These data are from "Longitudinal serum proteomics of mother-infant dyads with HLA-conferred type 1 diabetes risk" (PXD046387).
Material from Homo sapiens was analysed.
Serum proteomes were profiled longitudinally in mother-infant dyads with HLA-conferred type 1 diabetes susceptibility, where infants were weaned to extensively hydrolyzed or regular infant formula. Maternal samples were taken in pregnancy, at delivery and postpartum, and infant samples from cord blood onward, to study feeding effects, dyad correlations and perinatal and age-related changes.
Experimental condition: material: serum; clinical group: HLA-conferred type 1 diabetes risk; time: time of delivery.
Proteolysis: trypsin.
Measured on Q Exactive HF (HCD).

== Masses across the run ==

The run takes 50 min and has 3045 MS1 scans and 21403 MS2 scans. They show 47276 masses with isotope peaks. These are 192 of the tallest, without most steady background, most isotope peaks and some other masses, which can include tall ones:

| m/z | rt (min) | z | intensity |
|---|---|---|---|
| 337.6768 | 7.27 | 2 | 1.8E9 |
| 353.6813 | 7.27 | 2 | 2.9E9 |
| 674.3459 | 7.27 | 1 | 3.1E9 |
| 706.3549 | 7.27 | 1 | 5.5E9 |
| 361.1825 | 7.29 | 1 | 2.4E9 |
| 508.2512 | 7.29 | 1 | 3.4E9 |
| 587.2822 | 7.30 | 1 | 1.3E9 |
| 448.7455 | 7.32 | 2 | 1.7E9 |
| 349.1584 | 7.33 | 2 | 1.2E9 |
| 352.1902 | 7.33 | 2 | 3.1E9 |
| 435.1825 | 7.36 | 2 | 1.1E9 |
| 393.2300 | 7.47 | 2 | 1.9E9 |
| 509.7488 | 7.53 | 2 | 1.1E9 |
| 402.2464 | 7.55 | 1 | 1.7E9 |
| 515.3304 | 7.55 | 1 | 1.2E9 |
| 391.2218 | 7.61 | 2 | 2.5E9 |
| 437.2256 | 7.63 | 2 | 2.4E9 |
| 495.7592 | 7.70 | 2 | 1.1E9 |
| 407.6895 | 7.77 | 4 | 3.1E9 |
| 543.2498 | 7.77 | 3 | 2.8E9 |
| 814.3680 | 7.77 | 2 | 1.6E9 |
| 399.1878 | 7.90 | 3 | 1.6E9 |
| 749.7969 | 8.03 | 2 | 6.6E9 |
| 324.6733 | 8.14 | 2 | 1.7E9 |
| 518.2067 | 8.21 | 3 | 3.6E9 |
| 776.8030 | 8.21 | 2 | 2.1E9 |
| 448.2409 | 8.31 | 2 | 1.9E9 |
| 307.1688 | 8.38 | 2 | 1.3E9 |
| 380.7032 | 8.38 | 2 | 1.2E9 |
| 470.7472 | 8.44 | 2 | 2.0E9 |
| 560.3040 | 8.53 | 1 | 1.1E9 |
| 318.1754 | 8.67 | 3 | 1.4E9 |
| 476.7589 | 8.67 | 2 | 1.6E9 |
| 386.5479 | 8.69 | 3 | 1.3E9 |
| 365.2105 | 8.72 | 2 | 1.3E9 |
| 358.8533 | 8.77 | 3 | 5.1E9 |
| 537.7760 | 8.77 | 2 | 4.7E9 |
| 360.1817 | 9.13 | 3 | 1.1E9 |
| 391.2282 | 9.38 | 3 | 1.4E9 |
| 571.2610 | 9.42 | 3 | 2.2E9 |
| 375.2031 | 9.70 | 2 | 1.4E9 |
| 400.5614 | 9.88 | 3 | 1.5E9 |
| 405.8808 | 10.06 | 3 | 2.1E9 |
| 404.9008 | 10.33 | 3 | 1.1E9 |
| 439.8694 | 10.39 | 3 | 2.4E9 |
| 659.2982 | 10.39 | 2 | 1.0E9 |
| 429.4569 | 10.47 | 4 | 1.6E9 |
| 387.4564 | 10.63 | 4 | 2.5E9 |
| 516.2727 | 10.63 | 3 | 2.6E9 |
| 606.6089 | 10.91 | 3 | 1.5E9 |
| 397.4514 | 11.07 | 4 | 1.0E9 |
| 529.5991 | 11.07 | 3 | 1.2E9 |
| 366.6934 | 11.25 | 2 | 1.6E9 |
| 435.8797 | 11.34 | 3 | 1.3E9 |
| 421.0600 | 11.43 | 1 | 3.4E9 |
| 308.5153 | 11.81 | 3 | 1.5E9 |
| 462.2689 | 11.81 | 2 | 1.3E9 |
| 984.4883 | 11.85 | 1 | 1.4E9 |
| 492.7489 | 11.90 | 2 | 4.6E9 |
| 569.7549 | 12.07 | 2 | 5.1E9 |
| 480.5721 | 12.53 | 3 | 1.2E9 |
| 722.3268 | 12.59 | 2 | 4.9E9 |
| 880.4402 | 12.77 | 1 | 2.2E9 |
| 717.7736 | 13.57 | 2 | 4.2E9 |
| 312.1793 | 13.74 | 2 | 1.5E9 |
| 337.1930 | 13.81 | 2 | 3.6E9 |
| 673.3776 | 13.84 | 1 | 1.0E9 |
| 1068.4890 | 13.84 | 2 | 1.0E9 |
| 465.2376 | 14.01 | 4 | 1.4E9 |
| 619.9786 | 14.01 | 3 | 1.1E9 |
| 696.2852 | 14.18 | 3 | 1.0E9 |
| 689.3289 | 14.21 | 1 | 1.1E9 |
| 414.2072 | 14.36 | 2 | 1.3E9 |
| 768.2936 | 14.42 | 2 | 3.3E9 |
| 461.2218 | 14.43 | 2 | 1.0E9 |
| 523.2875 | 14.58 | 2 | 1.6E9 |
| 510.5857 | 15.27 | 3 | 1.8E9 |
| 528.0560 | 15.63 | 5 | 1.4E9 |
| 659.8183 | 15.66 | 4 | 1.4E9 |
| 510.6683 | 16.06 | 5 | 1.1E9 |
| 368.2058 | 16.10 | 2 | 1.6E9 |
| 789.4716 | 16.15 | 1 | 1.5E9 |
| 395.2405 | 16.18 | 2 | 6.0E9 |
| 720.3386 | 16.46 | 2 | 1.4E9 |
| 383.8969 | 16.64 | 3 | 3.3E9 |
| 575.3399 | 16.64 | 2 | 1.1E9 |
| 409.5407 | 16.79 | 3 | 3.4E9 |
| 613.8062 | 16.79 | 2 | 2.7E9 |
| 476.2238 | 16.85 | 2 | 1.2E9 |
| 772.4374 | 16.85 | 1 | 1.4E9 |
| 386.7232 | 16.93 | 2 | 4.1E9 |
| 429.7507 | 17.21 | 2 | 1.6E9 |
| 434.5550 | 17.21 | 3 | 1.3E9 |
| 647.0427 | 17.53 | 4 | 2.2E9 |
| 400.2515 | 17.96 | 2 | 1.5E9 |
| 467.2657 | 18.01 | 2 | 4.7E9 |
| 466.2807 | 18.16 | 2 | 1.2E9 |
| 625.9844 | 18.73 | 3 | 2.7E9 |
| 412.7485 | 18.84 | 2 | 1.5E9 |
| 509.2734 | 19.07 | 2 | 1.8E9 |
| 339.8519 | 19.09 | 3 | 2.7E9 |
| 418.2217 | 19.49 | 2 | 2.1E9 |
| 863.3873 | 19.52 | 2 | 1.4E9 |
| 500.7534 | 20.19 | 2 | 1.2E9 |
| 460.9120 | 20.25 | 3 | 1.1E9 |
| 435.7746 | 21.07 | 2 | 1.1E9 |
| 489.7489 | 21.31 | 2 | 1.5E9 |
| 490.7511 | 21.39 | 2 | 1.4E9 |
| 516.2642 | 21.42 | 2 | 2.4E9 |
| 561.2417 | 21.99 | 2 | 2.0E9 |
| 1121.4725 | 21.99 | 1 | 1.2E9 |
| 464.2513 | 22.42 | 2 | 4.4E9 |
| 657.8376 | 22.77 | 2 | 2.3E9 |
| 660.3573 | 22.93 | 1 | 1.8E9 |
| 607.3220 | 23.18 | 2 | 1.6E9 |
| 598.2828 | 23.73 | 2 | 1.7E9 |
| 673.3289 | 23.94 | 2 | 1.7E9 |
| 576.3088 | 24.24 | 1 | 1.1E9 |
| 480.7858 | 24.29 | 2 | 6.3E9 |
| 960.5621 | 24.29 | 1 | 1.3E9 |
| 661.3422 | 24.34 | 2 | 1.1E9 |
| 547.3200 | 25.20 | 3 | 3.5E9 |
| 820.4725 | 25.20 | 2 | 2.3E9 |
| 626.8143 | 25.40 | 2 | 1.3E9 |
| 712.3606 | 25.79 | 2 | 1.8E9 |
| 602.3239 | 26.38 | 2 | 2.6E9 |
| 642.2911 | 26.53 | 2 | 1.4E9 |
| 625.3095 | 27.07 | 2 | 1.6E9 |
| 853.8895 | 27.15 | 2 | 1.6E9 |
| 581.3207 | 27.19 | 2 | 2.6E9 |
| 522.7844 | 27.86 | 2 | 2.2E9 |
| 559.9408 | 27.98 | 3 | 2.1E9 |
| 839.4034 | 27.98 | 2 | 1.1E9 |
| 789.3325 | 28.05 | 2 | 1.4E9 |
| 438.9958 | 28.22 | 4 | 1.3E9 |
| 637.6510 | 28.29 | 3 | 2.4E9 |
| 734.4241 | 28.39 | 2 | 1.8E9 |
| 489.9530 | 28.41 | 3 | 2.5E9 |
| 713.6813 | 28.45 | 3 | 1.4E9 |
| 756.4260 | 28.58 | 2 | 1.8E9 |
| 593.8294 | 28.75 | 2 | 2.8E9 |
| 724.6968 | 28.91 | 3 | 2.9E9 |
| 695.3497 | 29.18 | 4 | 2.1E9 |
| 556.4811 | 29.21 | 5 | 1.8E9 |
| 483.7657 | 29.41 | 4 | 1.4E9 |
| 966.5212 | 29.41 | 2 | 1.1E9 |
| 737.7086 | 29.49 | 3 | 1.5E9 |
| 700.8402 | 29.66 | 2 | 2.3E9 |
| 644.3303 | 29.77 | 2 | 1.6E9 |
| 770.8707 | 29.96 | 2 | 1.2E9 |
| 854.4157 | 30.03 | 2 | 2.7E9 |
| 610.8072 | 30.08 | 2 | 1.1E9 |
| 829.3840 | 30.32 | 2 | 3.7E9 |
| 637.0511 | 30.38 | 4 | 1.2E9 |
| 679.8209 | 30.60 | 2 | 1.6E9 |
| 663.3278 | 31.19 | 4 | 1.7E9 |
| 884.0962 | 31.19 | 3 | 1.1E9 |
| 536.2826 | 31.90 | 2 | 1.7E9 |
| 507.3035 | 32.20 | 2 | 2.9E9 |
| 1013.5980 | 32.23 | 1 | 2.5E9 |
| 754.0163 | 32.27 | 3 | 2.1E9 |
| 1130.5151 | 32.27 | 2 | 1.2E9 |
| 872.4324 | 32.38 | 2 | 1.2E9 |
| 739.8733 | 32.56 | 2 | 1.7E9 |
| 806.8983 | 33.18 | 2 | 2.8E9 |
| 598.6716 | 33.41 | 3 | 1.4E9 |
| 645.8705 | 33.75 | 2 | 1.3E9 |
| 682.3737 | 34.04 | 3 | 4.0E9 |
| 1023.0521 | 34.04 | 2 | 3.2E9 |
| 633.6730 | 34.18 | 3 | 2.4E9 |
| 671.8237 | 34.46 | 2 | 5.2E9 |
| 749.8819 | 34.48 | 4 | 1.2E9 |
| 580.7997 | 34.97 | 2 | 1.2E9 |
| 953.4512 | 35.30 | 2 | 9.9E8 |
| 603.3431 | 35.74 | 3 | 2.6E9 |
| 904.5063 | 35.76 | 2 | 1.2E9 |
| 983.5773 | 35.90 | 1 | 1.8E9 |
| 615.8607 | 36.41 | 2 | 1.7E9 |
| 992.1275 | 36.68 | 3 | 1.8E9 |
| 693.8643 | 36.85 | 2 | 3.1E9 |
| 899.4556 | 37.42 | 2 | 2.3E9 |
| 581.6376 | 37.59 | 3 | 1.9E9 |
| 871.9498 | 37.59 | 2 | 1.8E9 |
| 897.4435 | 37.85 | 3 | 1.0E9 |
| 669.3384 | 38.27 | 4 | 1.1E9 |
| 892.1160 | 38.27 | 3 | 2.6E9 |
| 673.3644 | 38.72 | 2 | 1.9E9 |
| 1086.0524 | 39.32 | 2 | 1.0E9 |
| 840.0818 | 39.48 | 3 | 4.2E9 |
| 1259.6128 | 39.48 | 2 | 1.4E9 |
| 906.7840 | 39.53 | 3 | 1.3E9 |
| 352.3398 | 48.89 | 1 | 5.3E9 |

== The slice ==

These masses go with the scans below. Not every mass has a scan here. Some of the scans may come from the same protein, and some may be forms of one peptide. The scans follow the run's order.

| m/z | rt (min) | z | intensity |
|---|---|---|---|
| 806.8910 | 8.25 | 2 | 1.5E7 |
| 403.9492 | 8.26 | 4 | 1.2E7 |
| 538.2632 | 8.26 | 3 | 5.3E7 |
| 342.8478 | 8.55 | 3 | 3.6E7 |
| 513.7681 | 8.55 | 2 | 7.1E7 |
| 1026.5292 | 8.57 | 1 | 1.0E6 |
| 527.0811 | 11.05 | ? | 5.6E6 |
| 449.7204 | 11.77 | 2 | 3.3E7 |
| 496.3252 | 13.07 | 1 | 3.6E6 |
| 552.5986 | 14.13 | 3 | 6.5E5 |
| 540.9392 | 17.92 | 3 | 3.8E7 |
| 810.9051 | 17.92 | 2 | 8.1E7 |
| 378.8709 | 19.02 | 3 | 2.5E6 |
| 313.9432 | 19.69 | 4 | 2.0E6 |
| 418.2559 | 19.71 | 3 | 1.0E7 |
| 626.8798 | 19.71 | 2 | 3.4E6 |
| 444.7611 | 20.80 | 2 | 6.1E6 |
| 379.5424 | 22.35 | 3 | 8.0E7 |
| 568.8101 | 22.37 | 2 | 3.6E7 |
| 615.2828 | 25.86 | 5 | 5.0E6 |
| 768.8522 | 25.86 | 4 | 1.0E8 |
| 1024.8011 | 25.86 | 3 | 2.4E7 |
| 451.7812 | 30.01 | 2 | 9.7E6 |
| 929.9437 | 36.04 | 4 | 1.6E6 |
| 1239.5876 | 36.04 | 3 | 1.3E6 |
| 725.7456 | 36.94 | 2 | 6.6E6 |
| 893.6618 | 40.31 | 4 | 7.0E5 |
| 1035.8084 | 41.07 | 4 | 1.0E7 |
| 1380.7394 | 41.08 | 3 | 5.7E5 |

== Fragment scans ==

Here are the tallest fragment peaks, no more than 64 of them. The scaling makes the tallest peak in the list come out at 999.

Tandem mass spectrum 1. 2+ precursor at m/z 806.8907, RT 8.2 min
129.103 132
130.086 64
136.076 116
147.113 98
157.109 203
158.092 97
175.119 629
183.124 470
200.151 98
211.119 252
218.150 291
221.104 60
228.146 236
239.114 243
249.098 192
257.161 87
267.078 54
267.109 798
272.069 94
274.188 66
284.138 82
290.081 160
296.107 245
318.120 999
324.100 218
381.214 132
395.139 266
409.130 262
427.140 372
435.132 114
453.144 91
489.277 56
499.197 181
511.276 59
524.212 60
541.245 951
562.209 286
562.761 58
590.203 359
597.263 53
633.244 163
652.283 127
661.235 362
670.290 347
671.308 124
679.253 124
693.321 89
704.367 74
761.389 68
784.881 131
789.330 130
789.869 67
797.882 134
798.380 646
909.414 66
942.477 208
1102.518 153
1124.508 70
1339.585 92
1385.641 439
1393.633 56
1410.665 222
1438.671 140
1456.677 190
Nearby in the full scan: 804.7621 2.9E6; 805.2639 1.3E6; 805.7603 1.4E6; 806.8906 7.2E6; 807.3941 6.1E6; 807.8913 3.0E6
Sequence: RAPWC(cam)HTTNSQVR
Chance of being right: 0.99
From: Plasminogen (PLG, P00747)
Assignments:
129.103 132 n/a
130.086 64 n/a
136.076 116 n/a
147.113 98 n/a
157.109 203 y(1)-H2O
158.092 97 y(1)-NH3
175.119 629 y(1)
183.124 470 n/a
200.151 98 a(2)
211.119 252 b(2)-NH3
218.150 291 n/a
221.104 60 n/a
228.146 236 b(2)
239.114 243 n/a
249.098 192 n/a
257.161 87 y(2)-NH3
267.078 54 n/a
267.109 798 n/a
272.069 94 n/a
274.188 66 y(2)
284.138 82 n/a
290.081 160 n/a
296.107 245 n/a
318.120 999 n/a
324.100 218 n/a
381.214 132 n/a
395.139 266 n/a
409.130 262 n/a
427.140 372 n/a
435.132 114 n/a
453.144 91 n/a
489.277 56 y(4)
499.197 181 n/a
511.276 59 b(4)
524.212 60 n/a
541.245 951 n/a
562.209 286 n/a
562.761 58 b(9)++
590.203 359 n/a
597.263 53 b(10)-H2O++
633.244 163 n/a
652.283 127 n/a
661.235 362 n/a
670.290 347 n/a
671.308 124 b(5)
679.253 124 n/a
693.321 89 y(11)++
704.367 74 y(6)
761.389 68 n/a
784.881 131 n/a
789.330 130 n/a
789.869 67 n/a
797.882 134 parent-H2O++
798.380 646 parent-NH3++
909.414 66 b(7)
942.477 208 y(8)
1102.518 153 y(9)
1124.508 70 b(9)
1339.585 92 b(11)
1385.641 439 y(11)
1393.633 56 n/a
1410.665 222 a(12)
1438.671 140 b(12)
1456.677 190 y(12)

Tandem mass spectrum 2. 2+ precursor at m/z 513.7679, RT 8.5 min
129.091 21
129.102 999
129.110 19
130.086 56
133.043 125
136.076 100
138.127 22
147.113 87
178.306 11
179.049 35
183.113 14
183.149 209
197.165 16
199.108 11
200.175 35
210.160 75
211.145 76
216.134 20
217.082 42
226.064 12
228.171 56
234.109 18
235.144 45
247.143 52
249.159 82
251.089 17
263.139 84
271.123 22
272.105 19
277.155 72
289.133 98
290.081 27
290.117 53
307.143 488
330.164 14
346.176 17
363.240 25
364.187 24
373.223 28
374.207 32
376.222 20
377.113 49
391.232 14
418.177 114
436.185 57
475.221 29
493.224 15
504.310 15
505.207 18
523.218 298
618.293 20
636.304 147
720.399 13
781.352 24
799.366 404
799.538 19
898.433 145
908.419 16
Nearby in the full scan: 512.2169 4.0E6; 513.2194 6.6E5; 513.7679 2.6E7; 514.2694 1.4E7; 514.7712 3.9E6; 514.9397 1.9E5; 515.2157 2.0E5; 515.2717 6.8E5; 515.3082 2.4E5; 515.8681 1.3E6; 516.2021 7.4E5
Sequence: KVYLSEC(cam)K
Chance of being right: 0.99
From: Plasminogen (PLG, P00747)
Assignments:
129.091 21 n/a
129.102 999 y(1)-H2O
129.110 19 n/a
130.086 56 y(1)-NH3
133.043 125 immonium C(cam)
136.076 100 immonium Y
138.127 22 n/a
147.113 87 y(1)
178.306 11 n/a
179.049 35 n/a
183.113 14 n/a
183.149 209 n/a
197.165 16 n/a
199.108 11 n/a
200.175 35 a(2)
210.160 75 b(2)-H2O
211.145 76 b(2)-NH3
216.134 20 n/a
217.082 42 internal-SE
226.064 12 n/a
228.171 56 b(2)
234.109 18 n/a
235.144 45 internal-VY-CO
247.143 52 n/a
249.159 82 internal-YL-CO
251.089 17 n/a
263.139 84 internal-VY
271.123 22 n/a
272.105 19 n/a
277.155 72 internal-YL
289.133 98 y(2)-H2O
290.081 27 internal-EC(cam)
290.117 53 y(2)-NH3
307.143 488 y(2)
330.164 14 internal-LSE
346.176 17 internal-YLS-H2O
363.240 25 a(3)
364.187 24 internal-YLS
373.223 28 b(3)-H2O
374.207 32 b(3)-NH3
376.222 20 internal-VYL
377.113 49 internal-SEC(cam)
391.232 14 b(3)
418.177 114 y(3)-H2O
436.185 57 y(3)
475.221 29 n/a
493.224 15 n/a
504.310 15 n/a
505.207 18 y(4)-H2O
523.218 298 y(4)
618.293 20 y(5)-H2O
636.304 147 y(5)
720.399 13 b(6)
781.352 24 y(6)-H2O
799.366 404 y(6)
799.538 19 n/a
898.433 145 y(7)
908.419 16 n/a

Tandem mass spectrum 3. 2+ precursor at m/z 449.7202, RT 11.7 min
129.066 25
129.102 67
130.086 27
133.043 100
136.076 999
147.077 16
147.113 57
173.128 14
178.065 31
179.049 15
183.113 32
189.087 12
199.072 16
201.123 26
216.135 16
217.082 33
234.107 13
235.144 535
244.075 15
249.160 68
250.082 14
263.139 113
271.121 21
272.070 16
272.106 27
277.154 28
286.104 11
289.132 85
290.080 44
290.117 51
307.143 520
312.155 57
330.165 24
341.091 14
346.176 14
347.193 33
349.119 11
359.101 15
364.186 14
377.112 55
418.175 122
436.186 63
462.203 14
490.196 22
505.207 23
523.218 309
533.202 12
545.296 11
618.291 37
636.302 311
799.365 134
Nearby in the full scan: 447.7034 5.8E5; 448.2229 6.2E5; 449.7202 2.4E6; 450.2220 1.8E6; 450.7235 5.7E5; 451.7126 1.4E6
Compared with scan 2, this peptide measures about 128.10 Da lighter. The peaks in common include that scan's y(1), y(2), y(3), y(4), y(5) and y(6). Moved by the same mass: scan 2's b(3) to 263.139 (b(2) here).
Sequence: VYLSEC(cam)K
Chance of being right: 0.99
From: Plasminogen (PLG, P00747)
Assignments:
129.066 25 n/a
129.102 67 y(1)-H2O
130.086 27 y(1)-NH3
133.043 100 immonium C(cam)
136.076 999 immonium Y
147.077 16 n/a
147.113 57 y(1)
173.128 14 internal-LS-CO
178.065 31 n/a
179.049 15 n/a
183.113 32 internal-LS-H2O
189.087 12 internal-SE-CO
199.072 16 internal-SE-H2O
201.123 26 internal-LS
216.135 16 n/a
217.082 33 internal-SE
234.107 13 n/a
235.144 535 a(2)
244.075 15 n/a
249.160 68 internal-YL-CO
250.082 14 n/a
263.139 113 b(2)
271.121 21 n/a
272.070 16 internal-EC(cam)-H2O
272.106 27 n/a
277.154 28 internal-YL
286.104 11 n/a
289.132 85 y(2)-H2O
290.080 44 internal-EC(cam)
290.117 51 y(2)-NH3
307.143 520 y(2)
312.155 57 internal-LSE-H2O
330.165 24 internal-LSE
341.091 14 n/a
346.176 14 internal-YLS-H2O
347.193 33 n/a
349.119 11 n/a
359.101 15 internal-SEC(cam)-H2O
364.186 14 internal-YLS
377.112 55 internal-SEC(cam)
418.175 122 y(3)-H2O
436.186 63 y(3)
462.203 14 n/a
490.196 22 internal-LSEC(cam)
505.207 23 y(4)-H2O
523.218 309 y(4)
533.202 12 n/a
545.296 11 n/a
618.291 37 y(5)-H2O
636.302 311 y(5)
799.365 134 y(6)

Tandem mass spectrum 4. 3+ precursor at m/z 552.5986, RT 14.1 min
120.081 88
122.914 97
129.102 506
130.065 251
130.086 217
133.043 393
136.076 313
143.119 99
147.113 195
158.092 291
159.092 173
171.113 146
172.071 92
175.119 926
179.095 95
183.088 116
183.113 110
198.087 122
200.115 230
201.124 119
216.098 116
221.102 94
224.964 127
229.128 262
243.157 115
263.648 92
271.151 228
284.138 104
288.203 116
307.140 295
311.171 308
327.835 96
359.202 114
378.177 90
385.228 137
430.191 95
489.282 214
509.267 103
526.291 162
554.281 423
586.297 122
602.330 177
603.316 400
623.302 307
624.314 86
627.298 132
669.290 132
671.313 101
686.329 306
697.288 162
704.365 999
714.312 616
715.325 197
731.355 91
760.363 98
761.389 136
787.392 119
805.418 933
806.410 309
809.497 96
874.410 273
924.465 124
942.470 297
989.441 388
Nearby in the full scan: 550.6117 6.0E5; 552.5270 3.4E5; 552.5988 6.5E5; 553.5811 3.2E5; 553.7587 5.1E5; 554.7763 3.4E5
Against scan 1, the neutral mass is about 43.01 Da heavier. Shared peaks include that scan's y(1), y(4), y(6) and y(8). Shifted by that mass: that scan's b(2) to 271.151, b(4) to 554.281, b(5) to 714.312.
Sequence: (carb)-RAPWC(cam)HTTNSQVR
Chance of being right: 0.90
From: Plasminogen (PLG, P00747)
Assignments:
120.081 88 n/a
122.914 97 n/a
129.102 506 n/a
130.065 251 n/a
130.086 217 n/a
133.043 393 immonium C(cam)
136.076 313 n/a
143.119 99 n/a
147.113 195 n/a
158.092 291 y(1)-NH3
159.092 173 immonium W
171.113 146 n/a
172.071 92 n/a
175.119 926 y(1)
179.095 95 n/a
183.088 116 n/a
183.113 110 n/a
198.087 122 internal-TN-H2O
200.115 230 b(1)
201.124 119 n/a
216.098 116 internal-TN
221.102 94 n/a
224.964 127 n/a
229.128 262 n/a
243.157 115 a(2)
263.648 92 n/a
271.151 228 b(2)
284.138 104 internal-PW
288.203 116 n/a
307.140 295 n/a
311.171 308 n/a
327.835 96 n/a
359.202 114 n/a
378.177 90 n/a
385.228 137 n/a
430.191 95 n/a
489.282 214 y(4)
509.267 103 n/a
526.291 162 a(4)
554.281 423 b(4)
586.297 122 y(5)-NH3
602.330 177 n/a
603.316 400 y(5)
623.302 307 n/a
624.314 86 n/a
627.298 132 n/a
669.290 132 n/a
671.313 101 n/a
686.329 306 n/a
697.288 162 b(5)-NH3
704.365 999 y(6)
714.312 616 b(5)
715.325 197 n/a
731.355 91 n/a
760.363 98 n/a
761.389 136 n/a
787.392 119 y(7)-H2O
805.418 933 y(7)
806.410 309 n/a
809.497 96 n/a
874.410 273 n/a
924.465 124 y(8)-H2O
942.470 297 y(8)
989.441 388 n/a

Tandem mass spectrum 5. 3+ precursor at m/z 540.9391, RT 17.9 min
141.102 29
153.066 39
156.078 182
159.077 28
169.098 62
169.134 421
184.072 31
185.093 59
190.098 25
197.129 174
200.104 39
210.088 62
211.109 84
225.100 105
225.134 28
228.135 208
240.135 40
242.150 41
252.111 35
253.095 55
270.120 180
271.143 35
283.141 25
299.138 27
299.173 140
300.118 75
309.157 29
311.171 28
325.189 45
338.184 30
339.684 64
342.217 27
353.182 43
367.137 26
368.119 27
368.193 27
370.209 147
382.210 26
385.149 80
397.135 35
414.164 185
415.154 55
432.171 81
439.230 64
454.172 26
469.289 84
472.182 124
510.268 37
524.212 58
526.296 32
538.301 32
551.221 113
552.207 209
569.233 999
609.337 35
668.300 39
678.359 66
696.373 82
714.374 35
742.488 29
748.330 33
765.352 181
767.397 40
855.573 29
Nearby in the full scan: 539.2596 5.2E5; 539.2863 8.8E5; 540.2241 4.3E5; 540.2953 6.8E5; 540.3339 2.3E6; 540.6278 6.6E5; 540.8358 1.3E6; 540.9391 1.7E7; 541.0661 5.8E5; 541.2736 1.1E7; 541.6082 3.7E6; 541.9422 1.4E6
Sequence: VQAAVGTSAAPVPSDNH
Chance of being right: 0.99
From: Apolipoprotein E (APOE, P02649)
Assignments:
141.102 29 internal-AP-CO
153.066 39 n/a
156.078 182 y(1)
159.077 28 internal-GT
169.098 62 internal-AP
169.134 421 internal-PV-CO
184.072 31 y(3)-H2O++
185.093 59 internal-PS
190.098 25 n/a
197.129 174 internal-PV
200.104 39 internal-QA
210.088 62 n/a
211.109 84 b(2)-NH3
225.100 105 n/a
225.134 28 n/a
228.135 208 b(2)
240.135 40 internal-AAP
242.150 41 internal-AAV
252.111 35 y(2)-H2O
253.095 55 y(2)-NH3
270.120 180 y(2)
271.143 35 internal-QAA
283.141 25 n/a
299.138 27 n/a
299.173 140 b(3)
300.118 75 internal-PSD
309.157 29 n/a
311.171 28 n/a
325.189 45 n/a
338.184 30 n/a
339.684 64 n/a
342.217 27 a(4)
353.182 43 b(4)-NH3
367.137 26 y(3)-H2O
368.119 27 y(3)-NH3
368.193 27 n/a
370.209 147 b(4)
382.210 26 n/a
385.149 80 y(3)
397.135 35 n/a
414.164 185 internal-PSDN
415.154 55 n/a
432.171 81 n/a
439.230 64 n/a
454.172 26 y(4)-H2O
469.289 84 n/a
472.182 124 y(4)
510.268 37 n/a
524.212 58 n/a
526.296 32 b(6)
538.301 32 n/a
551.221 113 y(5)-H2O
552.207 209 y(5)-NH3
569.233 999 y(5)
609.337 35 b(7)-H2O
668.300 39 y(6)
678.359 66 n/a
696.373 82 b(8)-H2O
714.374 35 b(8)
742.488 29 n/a
748.330 33 y(7)-NH3
765.352 181 y(7)
767.397 40 b(9)-H2O
855.573 29 n/a

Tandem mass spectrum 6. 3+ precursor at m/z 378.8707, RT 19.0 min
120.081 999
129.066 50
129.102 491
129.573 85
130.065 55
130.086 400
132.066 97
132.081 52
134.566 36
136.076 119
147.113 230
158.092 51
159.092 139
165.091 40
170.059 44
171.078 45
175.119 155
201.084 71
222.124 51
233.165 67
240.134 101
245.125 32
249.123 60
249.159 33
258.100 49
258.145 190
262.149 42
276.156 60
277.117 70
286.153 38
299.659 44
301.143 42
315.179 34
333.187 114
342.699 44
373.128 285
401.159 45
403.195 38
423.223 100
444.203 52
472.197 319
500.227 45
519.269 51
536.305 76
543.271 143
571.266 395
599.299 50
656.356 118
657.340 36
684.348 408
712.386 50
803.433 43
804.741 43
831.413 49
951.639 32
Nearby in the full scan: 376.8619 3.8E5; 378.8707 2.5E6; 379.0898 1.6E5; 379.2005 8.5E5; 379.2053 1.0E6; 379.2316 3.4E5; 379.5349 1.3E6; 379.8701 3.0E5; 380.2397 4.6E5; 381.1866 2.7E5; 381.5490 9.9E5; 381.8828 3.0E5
Sequence: M(ox)RD(-h2o)VVLFEK
Chance of being right: 0.90
From: Plasminogen (PLG, P00747) (or a close relative)
Assignments:
120.081 999 immonium F
129.066 50 n/a
129.102 491 y(1)-H2O
129.573 85 n/a
130.065 55 n/a
130.086 400 y(1)-NH3
132.066 97 n/a
132.081 52 n/a
134.566 36 n/a
136.076 119 n/a
147.113 230 y(1)
158.092 51 n/a
159.092 139 n/a
165.091 40 n/a
170.059 44 n/a
171.078 45 n/a
175.119 155 n/a
201.084 71 b(3)++
222.124 51 n/a
233.165 67 n/a
240.134 101 n/a
245.125 32 n/a
249.123 60 n/a
249.159 33 n/a
258.100 49 n/a
258.145 190 y(2)-H2O
262.149 42 n/a
276.156 60 y(2)
277.117 70 n/a
286.153 38 n/a
299.659 44 n/a
301.143 42 n/a
315.179 34 n/a
333.187 114 n/a
342.699 44 n/a
373.128 285 n/a
401.159 45 b(3)
403.195 38 n/a
423.223 100 y(3)
444.203 52 n/a
472.197 319 n/a
500.227 45 b(4)
519.269 51 n/a
536.305 76 y(4)
543.271 143 n/a
571.266 395 n/a
599.299 50 b(5)
656.356 118 n/a
657.340 36 n/a
684.348 408 n/a
712.386 50 b(6)
803.433 43 n/a
804.741 43 n/a
831.413 49 n/a
951.639 32 n/a

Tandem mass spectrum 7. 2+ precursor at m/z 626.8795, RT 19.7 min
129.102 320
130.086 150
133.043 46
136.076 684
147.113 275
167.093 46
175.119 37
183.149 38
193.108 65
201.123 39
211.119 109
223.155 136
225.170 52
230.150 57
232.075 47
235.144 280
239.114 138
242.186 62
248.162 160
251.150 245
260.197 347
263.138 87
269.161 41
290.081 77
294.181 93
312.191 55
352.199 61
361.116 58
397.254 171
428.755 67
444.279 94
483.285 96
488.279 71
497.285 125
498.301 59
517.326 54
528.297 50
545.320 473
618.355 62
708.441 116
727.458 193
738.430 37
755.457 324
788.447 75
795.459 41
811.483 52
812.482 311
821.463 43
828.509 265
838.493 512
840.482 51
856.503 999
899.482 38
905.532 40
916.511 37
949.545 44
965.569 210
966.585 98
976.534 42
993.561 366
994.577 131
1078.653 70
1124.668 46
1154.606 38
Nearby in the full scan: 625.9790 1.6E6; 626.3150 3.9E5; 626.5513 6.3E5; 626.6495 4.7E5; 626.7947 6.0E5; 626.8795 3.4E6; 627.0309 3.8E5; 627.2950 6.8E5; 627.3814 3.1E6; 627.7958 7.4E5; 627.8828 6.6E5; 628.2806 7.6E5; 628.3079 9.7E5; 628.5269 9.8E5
Sequence: RLFQPLTHLK
Chance of being right: 0.99
From: Carboxypeptidase N subunit 2 (CPN2, P22792)
Assignments:
129.102 320 y(1)-H2O
130.086 150 y(1)-NH3
133.043 46 n/a
136.076 684 n/a
147.113 275 y(1)
167.093 46 n/a
175.119 37 n/a
183.149 38 n/a
193.108 65 n/a
201.123 39 n/a
211.119 109 internal-TH-CO
223.155 136 internal-HL-CO
225.170 52 n/a
230.150 57 n/a
232.075 47 n/a
235.144 280 n/a
239.114 138 internal-TH
242.186 62 y(2)-H2O
248.162 160 n/a
251.150 245 internal-HL
260.197 347 y(2)
263.138 87 n/a
269.161 41 n/a
290.081 77 n/a
294.181 93 internal-PLT-H2O
312.191 55 internal-PLT
352.199 61 internal-LTH
361.116 58 n/a
397.254 171 y(3)
428.755 67 b(7)++
444.279 94 n/a
483.285 96 y(8)-H2O++
488.279 71 b(8)-H2O++
497.285 125 b(8)++
498.301 59 y(4)
517.326 54 a(4)
528.297 50 b(4)-NH3
545.320 473 b(4)
618.355 62 n/a
708.441 116 y(6)
727.458 193 a(6)
738.430 37 b(6)-NH3
755.457 324 b(6)
788.447 75 n/a
795.459 41 n/a
811.483 52 n/a
812.482 311 n/a
821.463 43 n/a
828.509 265 a(7)
838.493 512 b(7)-H2O
840.482 51 n/a
856.503 999 b(7)
899.482 38 n/a
905.532 40 n/a
916.511 37 n/a
949.545 44 n/a
965.569 210 a(8)
966.585 98 n/a
976.534 42 b(8)-NH3
993.561 366 b(8)
994.577 131 n/a
1078.653 70 n/a
1124.668 46 n/a
1154.606 38 n/a

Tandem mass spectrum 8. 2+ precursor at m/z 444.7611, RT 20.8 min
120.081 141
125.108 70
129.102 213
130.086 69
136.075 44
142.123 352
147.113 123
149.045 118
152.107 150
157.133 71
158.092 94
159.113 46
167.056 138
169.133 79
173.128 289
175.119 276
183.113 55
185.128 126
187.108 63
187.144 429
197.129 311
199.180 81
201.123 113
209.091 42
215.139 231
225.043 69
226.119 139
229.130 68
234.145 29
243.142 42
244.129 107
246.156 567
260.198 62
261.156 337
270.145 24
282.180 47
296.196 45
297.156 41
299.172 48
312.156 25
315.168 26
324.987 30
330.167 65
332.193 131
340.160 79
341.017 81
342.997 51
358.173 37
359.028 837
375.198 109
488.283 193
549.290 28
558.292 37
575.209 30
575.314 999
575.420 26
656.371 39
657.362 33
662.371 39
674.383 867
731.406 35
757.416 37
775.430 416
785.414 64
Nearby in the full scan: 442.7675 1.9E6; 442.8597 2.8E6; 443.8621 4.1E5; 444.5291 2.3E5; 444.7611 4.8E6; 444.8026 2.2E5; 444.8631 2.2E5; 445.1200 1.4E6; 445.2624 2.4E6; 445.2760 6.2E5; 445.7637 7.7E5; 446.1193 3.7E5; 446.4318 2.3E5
Sequence: LTVSIEAR
Chance of being right: 0.99
From: Carboxypeptidase N subunit 2 (CPN2, P22792)
Assignments:
120.081 141 n/a
125.108 70 n/a
129.102 213 n/a
130.086 69 n/a
136.075 44 n/a
142.123 352 n/a
147.113 123 n/a
149.045 118 n/a
152.107 150 n/a
157.133 71 n/a
158.092 94 y(1)-NH3
159.113 46 internal-VS-CO
167.056 138 n/a
169.133 79 n/a
173.128 289 internal-TV-CO
175.119 276 y(1)
183.113 55 internal-TV-H2O
185.128 126 n/a
187.108 63 internal-VS
187.144 429 a(2)
197.129 311 b(2)-H2O
199.180 81 n/a
201.123 113 internal-TV
209.091 42 n/a
215.139 231 b(2)
225.043 69 n/a
226.119 139 n/a
229.130 68 y(2)-NH3
234.145 29 n/a
243.142 42 n/a
244.129 107 n/a
246.156 567 y(2)
260.198 62 n/a
261.156 337 n/a
270.145 24 n/a
282.180 47 n/a
296.196 45 b(3)-H2O
297.156 41 n/a
299.172 48 n/a
312.156 25 internal-SIE-H2O
315.168 26 n/a
324.987 30 n/a
330.167 65 internal-SIE
332.193 131 n/a
340.160 79 n/a
341.017 81 n/a
342.997 51 n/a
358.173 37 y(3)-NH3
359.028 837 n/a
375.198 109 y(3)
488.283 193 y(4)
549.290 28 n/a
558.292 37 y(5)-NH3
575.209 30 n/a
575.314 999 y(5)
575.420 26 n/a
656.371 39 y(6)-H2O
657.362 33 y(6)-NH3
662.371 39 n/a
674.383 867 y(6)
731.406 35 n/a
757.416 37 y(7)-H2O
775.430 416 y(7)
785.414 64 n/a

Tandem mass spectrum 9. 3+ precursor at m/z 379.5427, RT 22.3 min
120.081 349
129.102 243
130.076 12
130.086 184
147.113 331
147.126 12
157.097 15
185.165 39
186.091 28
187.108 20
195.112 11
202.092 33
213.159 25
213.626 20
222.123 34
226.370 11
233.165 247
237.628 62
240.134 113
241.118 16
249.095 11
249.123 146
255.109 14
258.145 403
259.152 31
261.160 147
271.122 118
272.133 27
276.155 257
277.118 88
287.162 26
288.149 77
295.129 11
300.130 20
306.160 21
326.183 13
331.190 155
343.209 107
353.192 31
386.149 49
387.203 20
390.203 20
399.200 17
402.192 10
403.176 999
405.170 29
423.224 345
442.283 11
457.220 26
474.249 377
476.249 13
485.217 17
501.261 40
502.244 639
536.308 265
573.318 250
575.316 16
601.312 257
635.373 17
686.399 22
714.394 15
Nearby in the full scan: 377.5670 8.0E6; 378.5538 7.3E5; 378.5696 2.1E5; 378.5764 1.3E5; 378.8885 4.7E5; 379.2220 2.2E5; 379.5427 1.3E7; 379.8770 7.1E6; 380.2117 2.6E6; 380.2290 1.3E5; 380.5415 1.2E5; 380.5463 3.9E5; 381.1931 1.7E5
Relative to scan 6, this peptide measures about 2.02 Da heavier. Shared peaks include that scan's y(1), y(2), y(3) and y(4). Shifted by that mass, divided by the ion's charge: scan 6's b(3) to 403.176, b(3)++ to 202.092, b(4) to 502.244, b(5) to 601.312, b(6) to 714.394.
Sequence: MRDVVLFEK
Chance of being right: 0.99
From: Plasminogen (PLG, P00747) (or a close relative)
Assignments:
120.081 349 immonium F
129.102 243 y(1)-H2O
130.076 12 n/a
130.086 184 y(1)-NH3
147.113 331 y(1)
147.126 12 n/a
157.097 15 n/a
185.165 39 internal-VL-CO
186.091 28 n/a
187.108 20 n/a
195.112 11 n/a
202.092 33 b(3)++
213.159 25 internal-VL
213.626 20 n/a
222.123 34 n/a
226.370 11 n/a
233.165 247 internal-LF-CO
237.628 62 n/a
240.134 113 n/a
241.118 16 n/a
249.095 11 n/a
249.123 146 internal-FE-CO
255.109 14 n/a
258.145 403 y(2)-H2O
259.152 31 n/a
261.160 147 internal-LF
271.122 118 b(2)-NH3
272.133 27 internal-RD
276.155 257 y(2)
277.118 88 internal-FE
287.162 26 n/a
288.149 77 b(2)
295.129 11 n/a
300.130 20 n/a
306.160 21 n/a
326.183 13 n/a
331.190 155 n/a
343.209 107 n/a
353.192 31 n/a
386.149 49 b(3)-NH3
387.203 20 n/a
390.203 20 internal-LFE
399.200 17 n/a
402.192 10 n/a
403.176 999 b(3)
405.170 29 n/a
423.224 345 y(3)
442.283 11 n/a
457.220 26 n/a
474.249 377 a(4)
476.249 13 n/a
485.217 17 b(4)-NH3
501.261 40 n/a
502.244 639 b(4)
536.308 265 y(4)
573.318 250 a(5)
575.316 16 n/a
601.312 257 b(5)
635.373 17 y(5)
686.399 22 a(6)
714.394 15 b(6)

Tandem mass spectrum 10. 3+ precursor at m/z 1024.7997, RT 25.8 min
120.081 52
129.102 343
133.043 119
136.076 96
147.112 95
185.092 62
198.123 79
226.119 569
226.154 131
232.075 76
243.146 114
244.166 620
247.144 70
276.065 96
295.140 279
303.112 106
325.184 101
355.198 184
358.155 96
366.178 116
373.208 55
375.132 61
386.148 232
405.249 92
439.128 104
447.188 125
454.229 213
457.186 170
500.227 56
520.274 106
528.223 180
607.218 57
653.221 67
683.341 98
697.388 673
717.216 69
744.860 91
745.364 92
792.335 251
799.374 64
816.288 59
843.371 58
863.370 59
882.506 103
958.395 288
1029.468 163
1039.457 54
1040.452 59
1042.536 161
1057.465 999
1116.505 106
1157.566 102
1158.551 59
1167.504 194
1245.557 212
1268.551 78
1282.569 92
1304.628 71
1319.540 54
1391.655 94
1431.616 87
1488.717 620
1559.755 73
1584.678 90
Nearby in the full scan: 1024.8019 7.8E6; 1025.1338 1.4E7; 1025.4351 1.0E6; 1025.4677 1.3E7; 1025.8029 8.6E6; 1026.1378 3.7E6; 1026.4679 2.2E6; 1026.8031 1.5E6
Sequence: KLYDYC(cam)DVPQC(cam)AAPSFDC(cam)GKPQVEPK
Chance of being right: 0.99
From: Plasminogen (PLG, P00747)
Assignments:
120.081 52 immonium F
129.102 343 y(1)-H2O
133.043 119 immonium C(cam)
136.076 96 immonium Y
147.112 95 y(1)
185.092 62 internal-PS
198.123 79 internal-PQ-CO
226.119 569 internal-PQ
226.154 131 y(2)-H2O
232.075 76 internal-C(cam)A
243.146 114 n/a
244.166 620 y(2)
247.144 70 n/a
276.065 96 internal-C(cam)D
295.140 279 n/a
303.112 106 internal-C(cam)AA
325.184 101 internal-VPQ
355.198 184 y(3)-H2O
358.155 96 n/a
366.178 116 n/a
373.208 55 y(3)
375.132 61 internal-C(cam)DV
386.148 232 internal-PQC(cam)
405.249 92 b(3)
439.128 104 internal-DYC(cam)
447.188 125 internal-PSFD
454.229 213 internal-PQVE
457.186 170 internal-PQC(cam)A
500.227 56 n/a
520.274 106 b(4)
528.223 180 internal-PQC(cam)AA
607.218 57 internal-PSFDC(cam)
653.221 67 n/a
683.341 98 b(5)
697.388 673 y(6)
717.216 69 n/a
744.860 91 y(13)++
745.364 92 y(13)++ isotope
792.335 251 n/a
799.374 64 n/a
816.288 59 n/a
843.371 58 b(6)
863.370 59 n/a
882.506 103 y(8)
958.395 288 b(7)
1029.468 163 a(8)
1039.457 54 b(8)-H2O
1040.452 59 b(8)-H2O isotope
1042.536 161 y(9)
1057.465 999 b(8)
1116.505 106 n/a
1157.566 102 y(10)
1158.551 59 n/a
1167.504 194 n/a
1245.557 212 n/a
1268.551 78 y(22)-NH3++
1282.569 92 b(10)
1304.628 71 y(11)
1319.540 54 n/a
1391.655 94 y(12)
1431.616 87 n/a
1488.717 620 y(13)
1559.755 73 y(14)
1584.678 90 b(13)

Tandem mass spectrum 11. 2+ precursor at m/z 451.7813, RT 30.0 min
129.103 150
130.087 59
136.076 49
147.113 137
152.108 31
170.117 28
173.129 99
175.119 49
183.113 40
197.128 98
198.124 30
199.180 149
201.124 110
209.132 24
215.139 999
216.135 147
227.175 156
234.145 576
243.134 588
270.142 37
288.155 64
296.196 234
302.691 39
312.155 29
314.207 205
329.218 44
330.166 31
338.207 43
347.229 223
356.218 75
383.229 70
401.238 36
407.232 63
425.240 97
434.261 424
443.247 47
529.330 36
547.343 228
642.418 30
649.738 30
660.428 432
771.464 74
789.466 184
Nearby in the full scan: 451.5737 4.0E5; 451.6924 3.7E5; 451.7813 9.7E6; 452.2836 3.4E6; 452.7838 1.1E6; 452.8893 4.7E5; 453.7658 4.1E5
Sequence: LELLSLSK
Chance of being right: 0.80
Next best: LEILSISK (confidence 0.20)
These differ only by I and L, which have the same mass.
From: Carboxypeptidase N subunit 2 (CPN2, P22792) (or a close relative)
Assignments under the best match:
129.103 150 y(1)-H2O
130.087 59 y(1)-NH3
136.076 49 n/a
147.113 137 y(1)
152.108 31 n/a
170.117 28 n/a
173.129 99 internal-LS-CO
175.119 49 n/a
183.113 40 internal-LS-H2O
197.128 98 n/a
198.124 30 n/a
199.180 149 internal-LL-CO
201.124 110 internal-LS
209.132 24 n/a
215.139 999 a(2)
216.135 147 y(2)-H2O
227.175 156 internal-LL
234.145 576 y(2)
243.134 588 b(2)
270.142 37 internal-SLS-H2O
288.155 64 internal-SLS
296.196 234 internal-LLS-H2O
302.691 39 n/a
312.155 29 n/a
314.207 205 internal-LLS
329.218 44 y(3)-H2O
330.166 31 n/a
338.207 43 b(3)-H2O
347.229 223 y(3)
356.218 75 b(3)
383.229 70 n/a
401.238 36 internal-LSLS
407.232 63 n/a
425.240 97 n/a
434.261 424 y(4)
443.247 47 internal-ELLS
529.330 36 y(5)-H2O
547.343 228 y(5)
642.418 30 y(6)-H2O
649.738 30 n/a
660.428 432 y(6)
771.464 74 y(7)-H2O
789.466 184 y(7)

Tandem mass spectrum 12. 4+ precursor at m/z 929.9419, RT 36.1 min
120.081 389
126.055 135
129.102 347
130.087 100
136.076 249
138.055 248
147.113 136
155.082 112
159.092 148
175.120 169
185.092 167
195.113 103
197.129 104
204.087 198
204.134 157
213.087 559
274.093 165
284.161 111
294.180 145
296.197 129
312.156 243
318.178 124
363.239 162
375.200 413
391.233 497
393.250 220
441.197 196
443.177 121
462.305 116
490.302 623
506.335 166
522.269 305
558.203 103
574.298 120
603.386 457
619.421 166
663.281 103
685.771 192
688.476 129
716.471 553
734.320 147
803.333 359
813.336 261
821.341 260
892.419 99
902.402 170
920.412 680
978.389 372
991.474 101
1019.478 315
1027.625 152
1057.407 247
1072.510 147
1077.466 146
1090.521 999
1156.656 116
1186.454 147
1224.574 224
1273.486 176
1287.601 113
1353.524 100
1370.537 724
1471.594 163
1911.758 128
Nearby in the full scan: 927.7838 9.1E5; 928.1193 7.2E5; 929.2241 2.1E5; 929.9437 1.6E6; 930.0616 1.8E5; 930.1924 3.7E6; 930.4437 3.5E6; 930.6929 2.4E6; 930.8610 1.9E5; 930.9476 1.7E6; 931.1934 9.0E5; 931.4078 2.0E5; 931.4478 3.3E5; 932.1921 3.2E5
Sequence: KC(cam)SGTEASVVAPPPVVLLPDVETPSEEDC(cam)MFGNGK
Chance of being right: 0.99
From: Plasminogen (PLG, P00747)
Assignments:
120.081 389 immonium F
126.055 135 n/a
129.102 347 y(1)-H2O
130.087 100 y(1)-NH3
136.076 249 n/a
138.055 248 n/a
147.113 136 y(1)
155.082 112 n/a
159.092 148 n/a
175.120 169 n/a
185.092 167 internal-PS
195.113 103 internal-PP
197.129 104 internal-PV
204.087 198 n/a
204.134 157 y(2)
213.087 559 internal-PD
274.093 165 n/a
284.161 111 n/a
294.180 145 internal-PPV
296.197 129 internal-PVV
312.156 243 internal-PDV
318.178 124 y(3)
363.239 162 n/a
375.200 413 y(4)
391.233 497 internal-PPPV
393.250 220 internal-PPVV
441.197 196 internal-PDVE
443.177 121 internal-PSEE
462.305 116 n/a
490.302 623 internal-PPPVV
506.335 166 internal-PPVVL
522.269 305 y(5)
558.203 103 internal-PSEED
574.298 120 n/a
603.386 457 internal-PPPVVL
619.421 166 internal-PPVVLL
663.281 103 b(6)
685.771 192 y(12)++
688.476 129 n/a
716.471 553 n/a
734.320 147 b(7)
803.333 359 b(8)-H2O
813.336 261 y(7)
821.341 260 b(8)
892.419 99 a(9)
902.402 170 b(9)-H2O
920.412 680 b(9)
978.389 372 n/a
991.474 101 n/a
1019.478 315 b(10)
1027.625 152 n/a
1057.407 247 y(9)
1072.510 147 b(11)-H2O
1077.466 146 n/a
1090.521 999 b(11)
1156.656 116 n/a
1186.454 147 y(10)
1224.574 224 n/a
1273.486 176 y(11)
1287.601 113 n/a
1353.524 100 y(12)-NH3
1370.537 724 y(12)
1471.594 163 y(13)
1911.758 128 y(17)

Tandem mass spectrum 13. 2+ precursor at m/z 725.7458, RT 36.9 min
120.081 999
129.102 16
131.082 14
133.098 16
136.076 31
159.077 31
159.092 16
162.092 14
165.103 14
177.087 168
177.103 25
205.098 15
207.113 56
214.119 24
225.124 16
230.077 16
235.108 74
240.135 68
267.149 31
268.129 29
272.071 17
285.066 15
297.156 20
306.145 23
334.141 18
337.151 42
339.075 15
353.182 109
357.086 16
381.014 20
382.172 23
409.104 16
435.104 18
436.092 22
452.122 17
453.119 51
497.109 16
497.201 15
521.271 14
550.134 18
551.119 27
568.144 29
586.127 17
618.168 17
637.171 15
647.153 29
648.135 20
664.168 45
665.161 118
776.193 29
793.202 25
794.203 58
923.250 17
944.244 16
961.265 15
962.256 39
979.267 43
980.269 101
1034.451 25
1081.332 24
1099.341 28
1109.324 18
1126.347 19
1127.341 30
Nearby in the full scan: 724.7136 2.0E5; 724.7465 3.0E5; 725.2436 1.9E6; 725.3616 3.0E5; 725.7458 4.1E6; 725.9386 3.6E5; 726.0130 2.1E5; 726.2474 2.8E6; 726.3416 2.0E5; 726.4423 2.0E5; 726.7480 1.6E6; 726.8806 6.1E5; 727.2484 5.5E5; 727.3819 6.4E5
Sequence: no confident match

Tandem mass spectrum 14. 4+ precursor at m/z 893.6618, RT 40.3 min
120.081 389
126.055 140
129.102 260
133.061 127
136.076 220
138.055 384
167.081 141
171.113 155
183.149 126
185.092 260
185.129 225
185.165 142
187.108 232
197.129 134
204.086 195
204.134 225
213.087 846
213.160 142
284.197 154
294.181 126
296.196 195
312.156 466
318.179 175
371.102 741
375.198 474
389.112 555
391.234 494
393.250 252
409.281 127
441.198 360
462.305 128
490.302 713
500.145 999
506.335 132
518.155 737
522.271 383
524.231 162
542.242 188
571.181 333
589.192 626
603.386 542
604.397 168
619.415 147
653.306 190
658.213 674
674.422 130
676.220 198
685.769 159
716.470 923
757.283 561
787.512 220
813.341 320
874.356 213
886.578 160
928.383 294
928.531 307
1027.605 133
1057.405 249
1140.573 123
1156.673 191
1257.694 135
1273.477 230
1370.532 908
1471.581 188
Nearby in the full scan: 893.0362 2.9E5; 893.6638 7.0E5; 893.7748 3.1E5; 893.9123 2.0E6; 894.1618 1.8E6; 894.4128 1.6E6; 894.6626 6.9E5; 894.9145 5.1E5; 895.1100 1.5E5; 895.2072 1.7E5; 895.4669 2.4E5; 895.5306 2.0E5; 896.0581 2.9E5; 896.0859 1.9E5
Sequence: C(pyrocam)SGTEASVVAPPPVVLLPDVETPSEEDC(cam)MFGNGK
Chance of being right: 0.35
Next best: something else (confidence 0.65)
From: Plasminogen (PLG, P00747), if the peptide is right
Assignments:
120.081 389 immonium F
126.055 140 n/a
129.102 260 y(1)-H2O
133.061 127 n/a
136.076 220 n/a
138.055 384 n/a
167.081 141 internal-PS-H2O
171.113 155 internal-VA
183.149 126 n/a
185.092 260 internal-PS
185.129 225 n/a
185.165 142 internal-VL-CO
187.108 232 y(2)-NH3
197.129 134 internal-PV
204.086 195 n/a
204.134 225 y(2)
213.087 846 internal-PD
213.160 142 internal-VL
284.197 154 n/a
294.181 126 internal-PPV
296.196 195 internal-PVV
312.156 466 internal-PDV
318.179 175 y(3)
371.102 741 b(4)-H2O
375.198 474 y(4)
389.112 555 b(4)
391.234 494 internal-PPPV
393.250 252 internal-PPVV
409.281 127 internal-PVVL
441.198 360 internal-PDVE
462.305 128 n/a
490.302 713 internal-PPPVV
500.145 999 b(5)-H2O
506.335 132 internal-PPVVL
518.155 737 b(5)
522.271 383 y(5)
524.231 162 n/a
542.242 188 internal-PDVET
571.181 333 b(6)-H2O
589.192 626 b(6)
603.386 542 internal-PPPVVL
604.397 168 n/a
619.415 147 internal-PPVVLL
653.306 190 y(6)
658.213 674 b(7)-H2O
674.422 130 n/a
676.220 198 b(7)
685.769 159 y(12)++
716.470 923 n/a
757.283 561 b(8)-H2O
787.512 220 n/a
813.341 320 y(7)
874.356 213 b(9)
886.578 160 n/a
928.383 294 n/a
928.531 307 n/a
1027.605 133 n/a
1057.405 249 y(9)
1140.573 123 n/a
1156.673 191 n/a
1257.694 135 n/a
1273.477 230 y(11)
1370.532 908 y(12)
1471.581 188 y(13)

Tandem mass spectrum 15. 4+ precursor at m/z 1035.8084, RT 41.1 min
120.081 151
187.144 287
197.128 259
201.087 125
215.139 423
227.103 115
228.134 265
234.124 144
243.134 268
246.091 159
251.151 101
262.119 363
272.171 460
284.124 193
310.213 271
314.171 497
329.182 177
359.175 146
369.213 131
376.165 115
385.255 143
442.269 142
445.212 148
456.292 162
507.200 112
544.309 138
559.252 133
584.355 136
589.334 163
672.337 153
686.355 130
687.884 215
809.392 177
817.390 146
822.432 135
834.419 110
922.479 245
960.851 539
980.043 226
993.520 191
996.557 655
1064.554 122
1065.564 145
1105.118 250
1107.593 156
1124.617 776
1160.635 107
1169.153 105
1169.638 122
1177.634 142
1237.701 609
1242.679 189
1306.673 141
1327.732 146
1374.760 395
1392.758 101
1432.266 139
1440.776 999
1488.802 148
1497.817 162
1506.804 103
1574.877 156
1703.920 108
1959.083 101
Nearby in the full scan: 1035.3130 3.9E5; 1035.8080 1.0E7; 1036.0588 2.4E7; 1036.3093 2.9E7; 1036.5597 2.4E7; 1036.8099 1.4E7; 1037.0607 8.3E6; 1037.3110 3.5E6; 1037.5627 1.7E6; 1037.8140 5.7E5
Sequence: LTLNFNMLEALPEGLFQHLAALESLHLQGNQLQALPR
Chance of being right: 0.99
From: Carboxypeptidase N subunit 2 (CPN2, P22792)
Assignments:
120.081 151 immonium F
187.144 287 a(2)
197.128 259 b(2)-H2O
201.087 125 internal-EA
215.139 423 b(2)
227.103 115 internal-PE
228.134 265 internal-LN
234.124 144 internal-NF-CO
243.134 268 internal-LE
246.091 159 internal-NM
251.151 101 internal-HL
262.119 363 internal-NF
272.171 460 y(2)
284.124 193 internal-PEG
310.213 271 b(3)-H2O
314.171 497 internal-LEA
329.182 177 internal-TLN
359.175 146 internal-NML
369.213 131 n/a
376.165 115 internal-NFN
385.255 143 y(3)
442.269 142 b(4)
445.212 148 internal-MLEA
456.292 162 y(4)
507.200 112 internal-NFNM
544.309 138 n/a
559.252 133 n/a
584.355 136 y(5)
589.334 163 b(5)
672.337 153 internal-PEGLFQ
686.355 130 b(6)-NH3
687.884 215 y(12)++
809.392 177 n/a
817.390 146 b(7)-NH3
822.432 135 n/a
834.419 110 b(7)
922.479 245 n/a
960.851 539 y(26)+++
980.043 226 y(18)++
993.520 191 n/a
996.557 655 y(9)
1064.554 122 n/a
1065.564 145 n/a
1105.118 250 y(20)++
1107.593 156 y(10)-NH3
1124.617 776 y(10)
1160.635 107 y(21)-NH3++
1169.153 105 y(21)++
1169.638 122 n/a
1177.634 142 n/a
1237.701 609 y(11)
1242.679 189 y(22)++
1306.673 141 n/a
1327.732 146 y(24)++
1374.760 395 y(12)
1392.758 101 n/a
1432.266 139 y(26)-NH3++
1440.776 999 y(26)++
1488.802 148 y(27)-NH3++
1497.817 162 n/a
1506.804 103 n/a
1574.877 156 y(14)
1703.920 108 y(15)
1959.083 101 y(18)

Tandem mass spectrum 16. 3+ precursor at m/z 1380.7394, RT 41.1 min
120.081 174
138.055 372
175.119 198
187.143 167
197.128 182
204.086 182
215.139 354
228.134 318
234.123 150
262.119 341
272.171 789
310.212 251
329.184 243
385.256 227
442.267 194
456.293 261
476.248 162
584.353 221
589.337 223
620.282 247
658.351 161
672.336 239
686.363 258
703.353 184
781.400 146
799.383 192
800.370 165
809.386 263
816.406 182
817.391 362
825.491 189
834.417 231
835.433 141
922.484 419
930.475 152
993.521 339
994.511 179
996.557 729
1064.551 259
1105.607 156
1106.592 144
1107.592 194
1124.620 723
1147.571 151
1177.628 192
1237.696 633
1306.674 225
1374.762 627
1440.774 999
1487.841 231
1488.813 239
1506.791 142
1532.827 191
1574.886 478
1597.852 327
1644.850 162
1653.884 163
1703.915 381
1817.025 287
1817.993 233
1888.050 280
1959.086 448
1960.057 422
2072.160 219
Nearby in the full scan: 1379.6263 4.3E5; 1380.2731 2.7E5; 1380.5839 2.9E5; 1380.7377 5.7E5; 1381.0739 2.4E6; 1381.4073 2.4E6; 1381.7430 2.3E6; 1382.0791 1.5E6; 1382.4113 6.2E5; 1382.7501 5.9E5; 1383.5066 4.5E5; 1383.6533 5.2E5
Same neutral mass as scan 15, at another charge and at about the same time. Shared peaks include that scan's y(9), y(10), y(11), y(12), y(14), y(15), y(18) and y(26)++.
Sequence: LTLNFNMLEALPEGLFQHLAALESLHLQGNQLQALPR
Chance of being right: 0.99
From: Carboxypeptidase N subunit 2 (CPN2, P22792)
Assignments:
120.081 174 immonium F
138.055 372 n/a
175.119 198 y(1)
187.143 167 a(2)
197.128 182 b(2)-H2O
204.086 182 n/a
215.139 354 b(2)
228.134 318 internal-LN
234.123 150 internal-NF-CO
262.119 341 internal-NF
272.171 789 y(2)
310.212 251 b(3)-H2O
329.184 243 internal-TLN
385.256 227 y(3)
442.267 194 b(4)
456.293 261 y(4)
476.248 162 internal-TLNF
584.353 221 y(5)
589.337 223 b(5)
620.282 247 n/a
658.351 161 n/a
672.336 239 internal-PEGLFQ
686.363 258 n/a
703.353 184 n/a
781.400 146 n/a
799.383 192 n/a
800.370 165 n/a
809.386 263 n/a
816.406 182 b(7)-H2O
817.391 362 b(7)-NH3
825.491 189 y(7)
834.417 231 b(7)
835.433 141 n/a
922.484 419 n/a
930.475 152 b(8)-NH3
993.521 339 n/a
994.511 179 n/a
996.557 729 y(9)
1064.551 259 n/a
1105.607 156 n/a
1106.592 144 n/a
1107.592 194 y(10)-NH3
1124.620 723 y(10)
1147.571 151 b(10)
1177.628 192 n/a
1237.696 633 y(11)
1306.674 225 n/a
1374.762 627 y(12)
1440.774 999 y(26)++
1487.841 231 y(13)
1488.813 239 y(27)-NH3++
1506.791 142 n/a
1532.827 191 y(28)++
1574.886 478 y(14)
1597.852 327 n/a
1644.850 162 n/a
1653.884 163 y(30)++
1703.915 381 y(15)
1817.025 287 y(16)
1817.993 233 n/a
1888.050 280 y(17)
1959.086 448 y(18)
1960.057 422 n/a
2072.160 219 y(19)

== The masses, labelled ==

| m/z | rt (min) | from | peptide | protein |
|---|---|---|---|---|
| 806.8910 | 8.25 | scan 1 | RAPWC(cam)HTTNSQVR | PLG |
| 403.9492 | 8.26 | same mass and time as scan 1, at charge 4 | RAPWC(cam)HTTNSQVR | PLG |
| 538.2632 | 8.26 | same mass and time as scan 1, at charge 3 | RAPWC(cam)HTTNSQVR | PLG |
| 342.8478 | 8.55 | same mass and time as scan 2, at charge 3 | KVYLSEC(cam)K | PLG |
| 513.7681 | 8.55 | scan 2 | KVYLSEC(cam)K | PLG |
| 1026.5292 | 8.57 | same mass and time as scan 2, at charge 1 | KVYLSEC(cam)K | PLG |
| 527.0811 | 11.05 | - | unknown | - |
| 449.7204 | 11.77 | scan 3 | VYLSEC(cam)K | PLG |
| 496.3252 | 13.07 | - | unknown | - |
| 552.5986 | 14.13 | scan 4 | (carb)-RAPWC(cam)HTTNSQVR | PLG |
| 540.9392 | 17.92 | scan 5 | VQAAVGTSAAPVPSDNH | APOE |
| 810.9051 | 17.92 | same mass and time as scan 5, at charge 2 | VQAAVGTSAAPVPSDNH | APOE |
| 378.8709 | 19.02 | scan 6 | M(ox)RD(-h2o)VVLFEK | PLG (or a close relative) |
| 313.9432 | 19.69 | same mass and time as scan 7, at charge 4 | RLFQPLTHLK | CPN2 |
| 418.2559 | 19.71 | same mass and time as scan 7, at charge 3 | RLFQPLTHLK | CPN2 |
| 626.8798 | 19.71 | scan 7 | RLFQPLTHLK | CPN2 |
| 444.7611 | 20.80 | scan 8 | LTVSIEAR | CPN2 |
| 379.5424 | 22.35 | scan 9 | MRDVVLFEK | PLG (or a close relative) |
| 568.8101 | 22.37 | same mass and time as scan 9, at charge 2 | MRDVVLFEK | PLG (or a close relative) |
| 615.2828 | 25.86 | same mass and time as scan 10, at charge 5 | KLYDYC(cam)DVPQC(cam)AAPSFDC(cam)GKPQVEPK | PLG |
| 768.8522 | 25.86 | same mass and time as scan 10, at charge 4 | KLYDYC(cam)DVPQC(cam)AAPSFDC(cam)GKPQVEPK | PLG |
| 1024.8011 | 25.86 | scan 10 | KLYDYC(cam)DVPQC(cam)AAPSFDC(cam)GKPQVEPK | PLG |
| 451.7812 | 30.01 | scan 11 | LELLSLSK (I or L uncertain) | CPN2 (or a close relative) |
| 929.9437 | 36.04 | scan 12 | KC(cam)SGTEASVVAPPPVVLLPDVETPSEEDC(cam)MFGNGK | PLG |
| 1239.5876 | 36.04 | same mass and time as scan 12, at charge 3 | KC(cam)SGTEASVVAPPPVVLLPDVETPSEEDC(cam)MFGNGK | PLG |
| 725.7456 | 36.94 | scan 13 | unknown | - |
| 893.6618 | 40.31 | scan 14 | C(pyrocam)SGTEASVVAPPPVVLLPDVETPSEEDC(cam)MFGNGK (only a guess) | PLG, if the peptide is right |
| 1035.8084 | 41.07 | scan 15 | LTLNFNMLEALPEGLFQHLAALESLHLQGNQLQALPR | CPN2 |
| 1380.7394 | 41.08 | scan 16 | LTLNFNMLEALPEGLFQHLAALESLHLQGNQLQALPR | CPN2 |

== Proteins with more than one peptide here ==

- Scans 1, 2, 3, 4, 6, 9, 10 and 12: 6 peptides of Plasminogen (PLG, P00747). These scans cover residues 88-104, 331-343, 453-487 and 550-575 of its 810 residues. 1 of the peptides could also come from a close relative. Scan 14 may belong here too.
- Scans 7, 8, 11, 15 and 16: 4 peptides of Carboxypeptidase N subunit 2 (CPN2, P22792). These scans cover residues 126-172, 363-370 and 534-541 of its 545 residues. 1 of the peptides could also come from a close relative.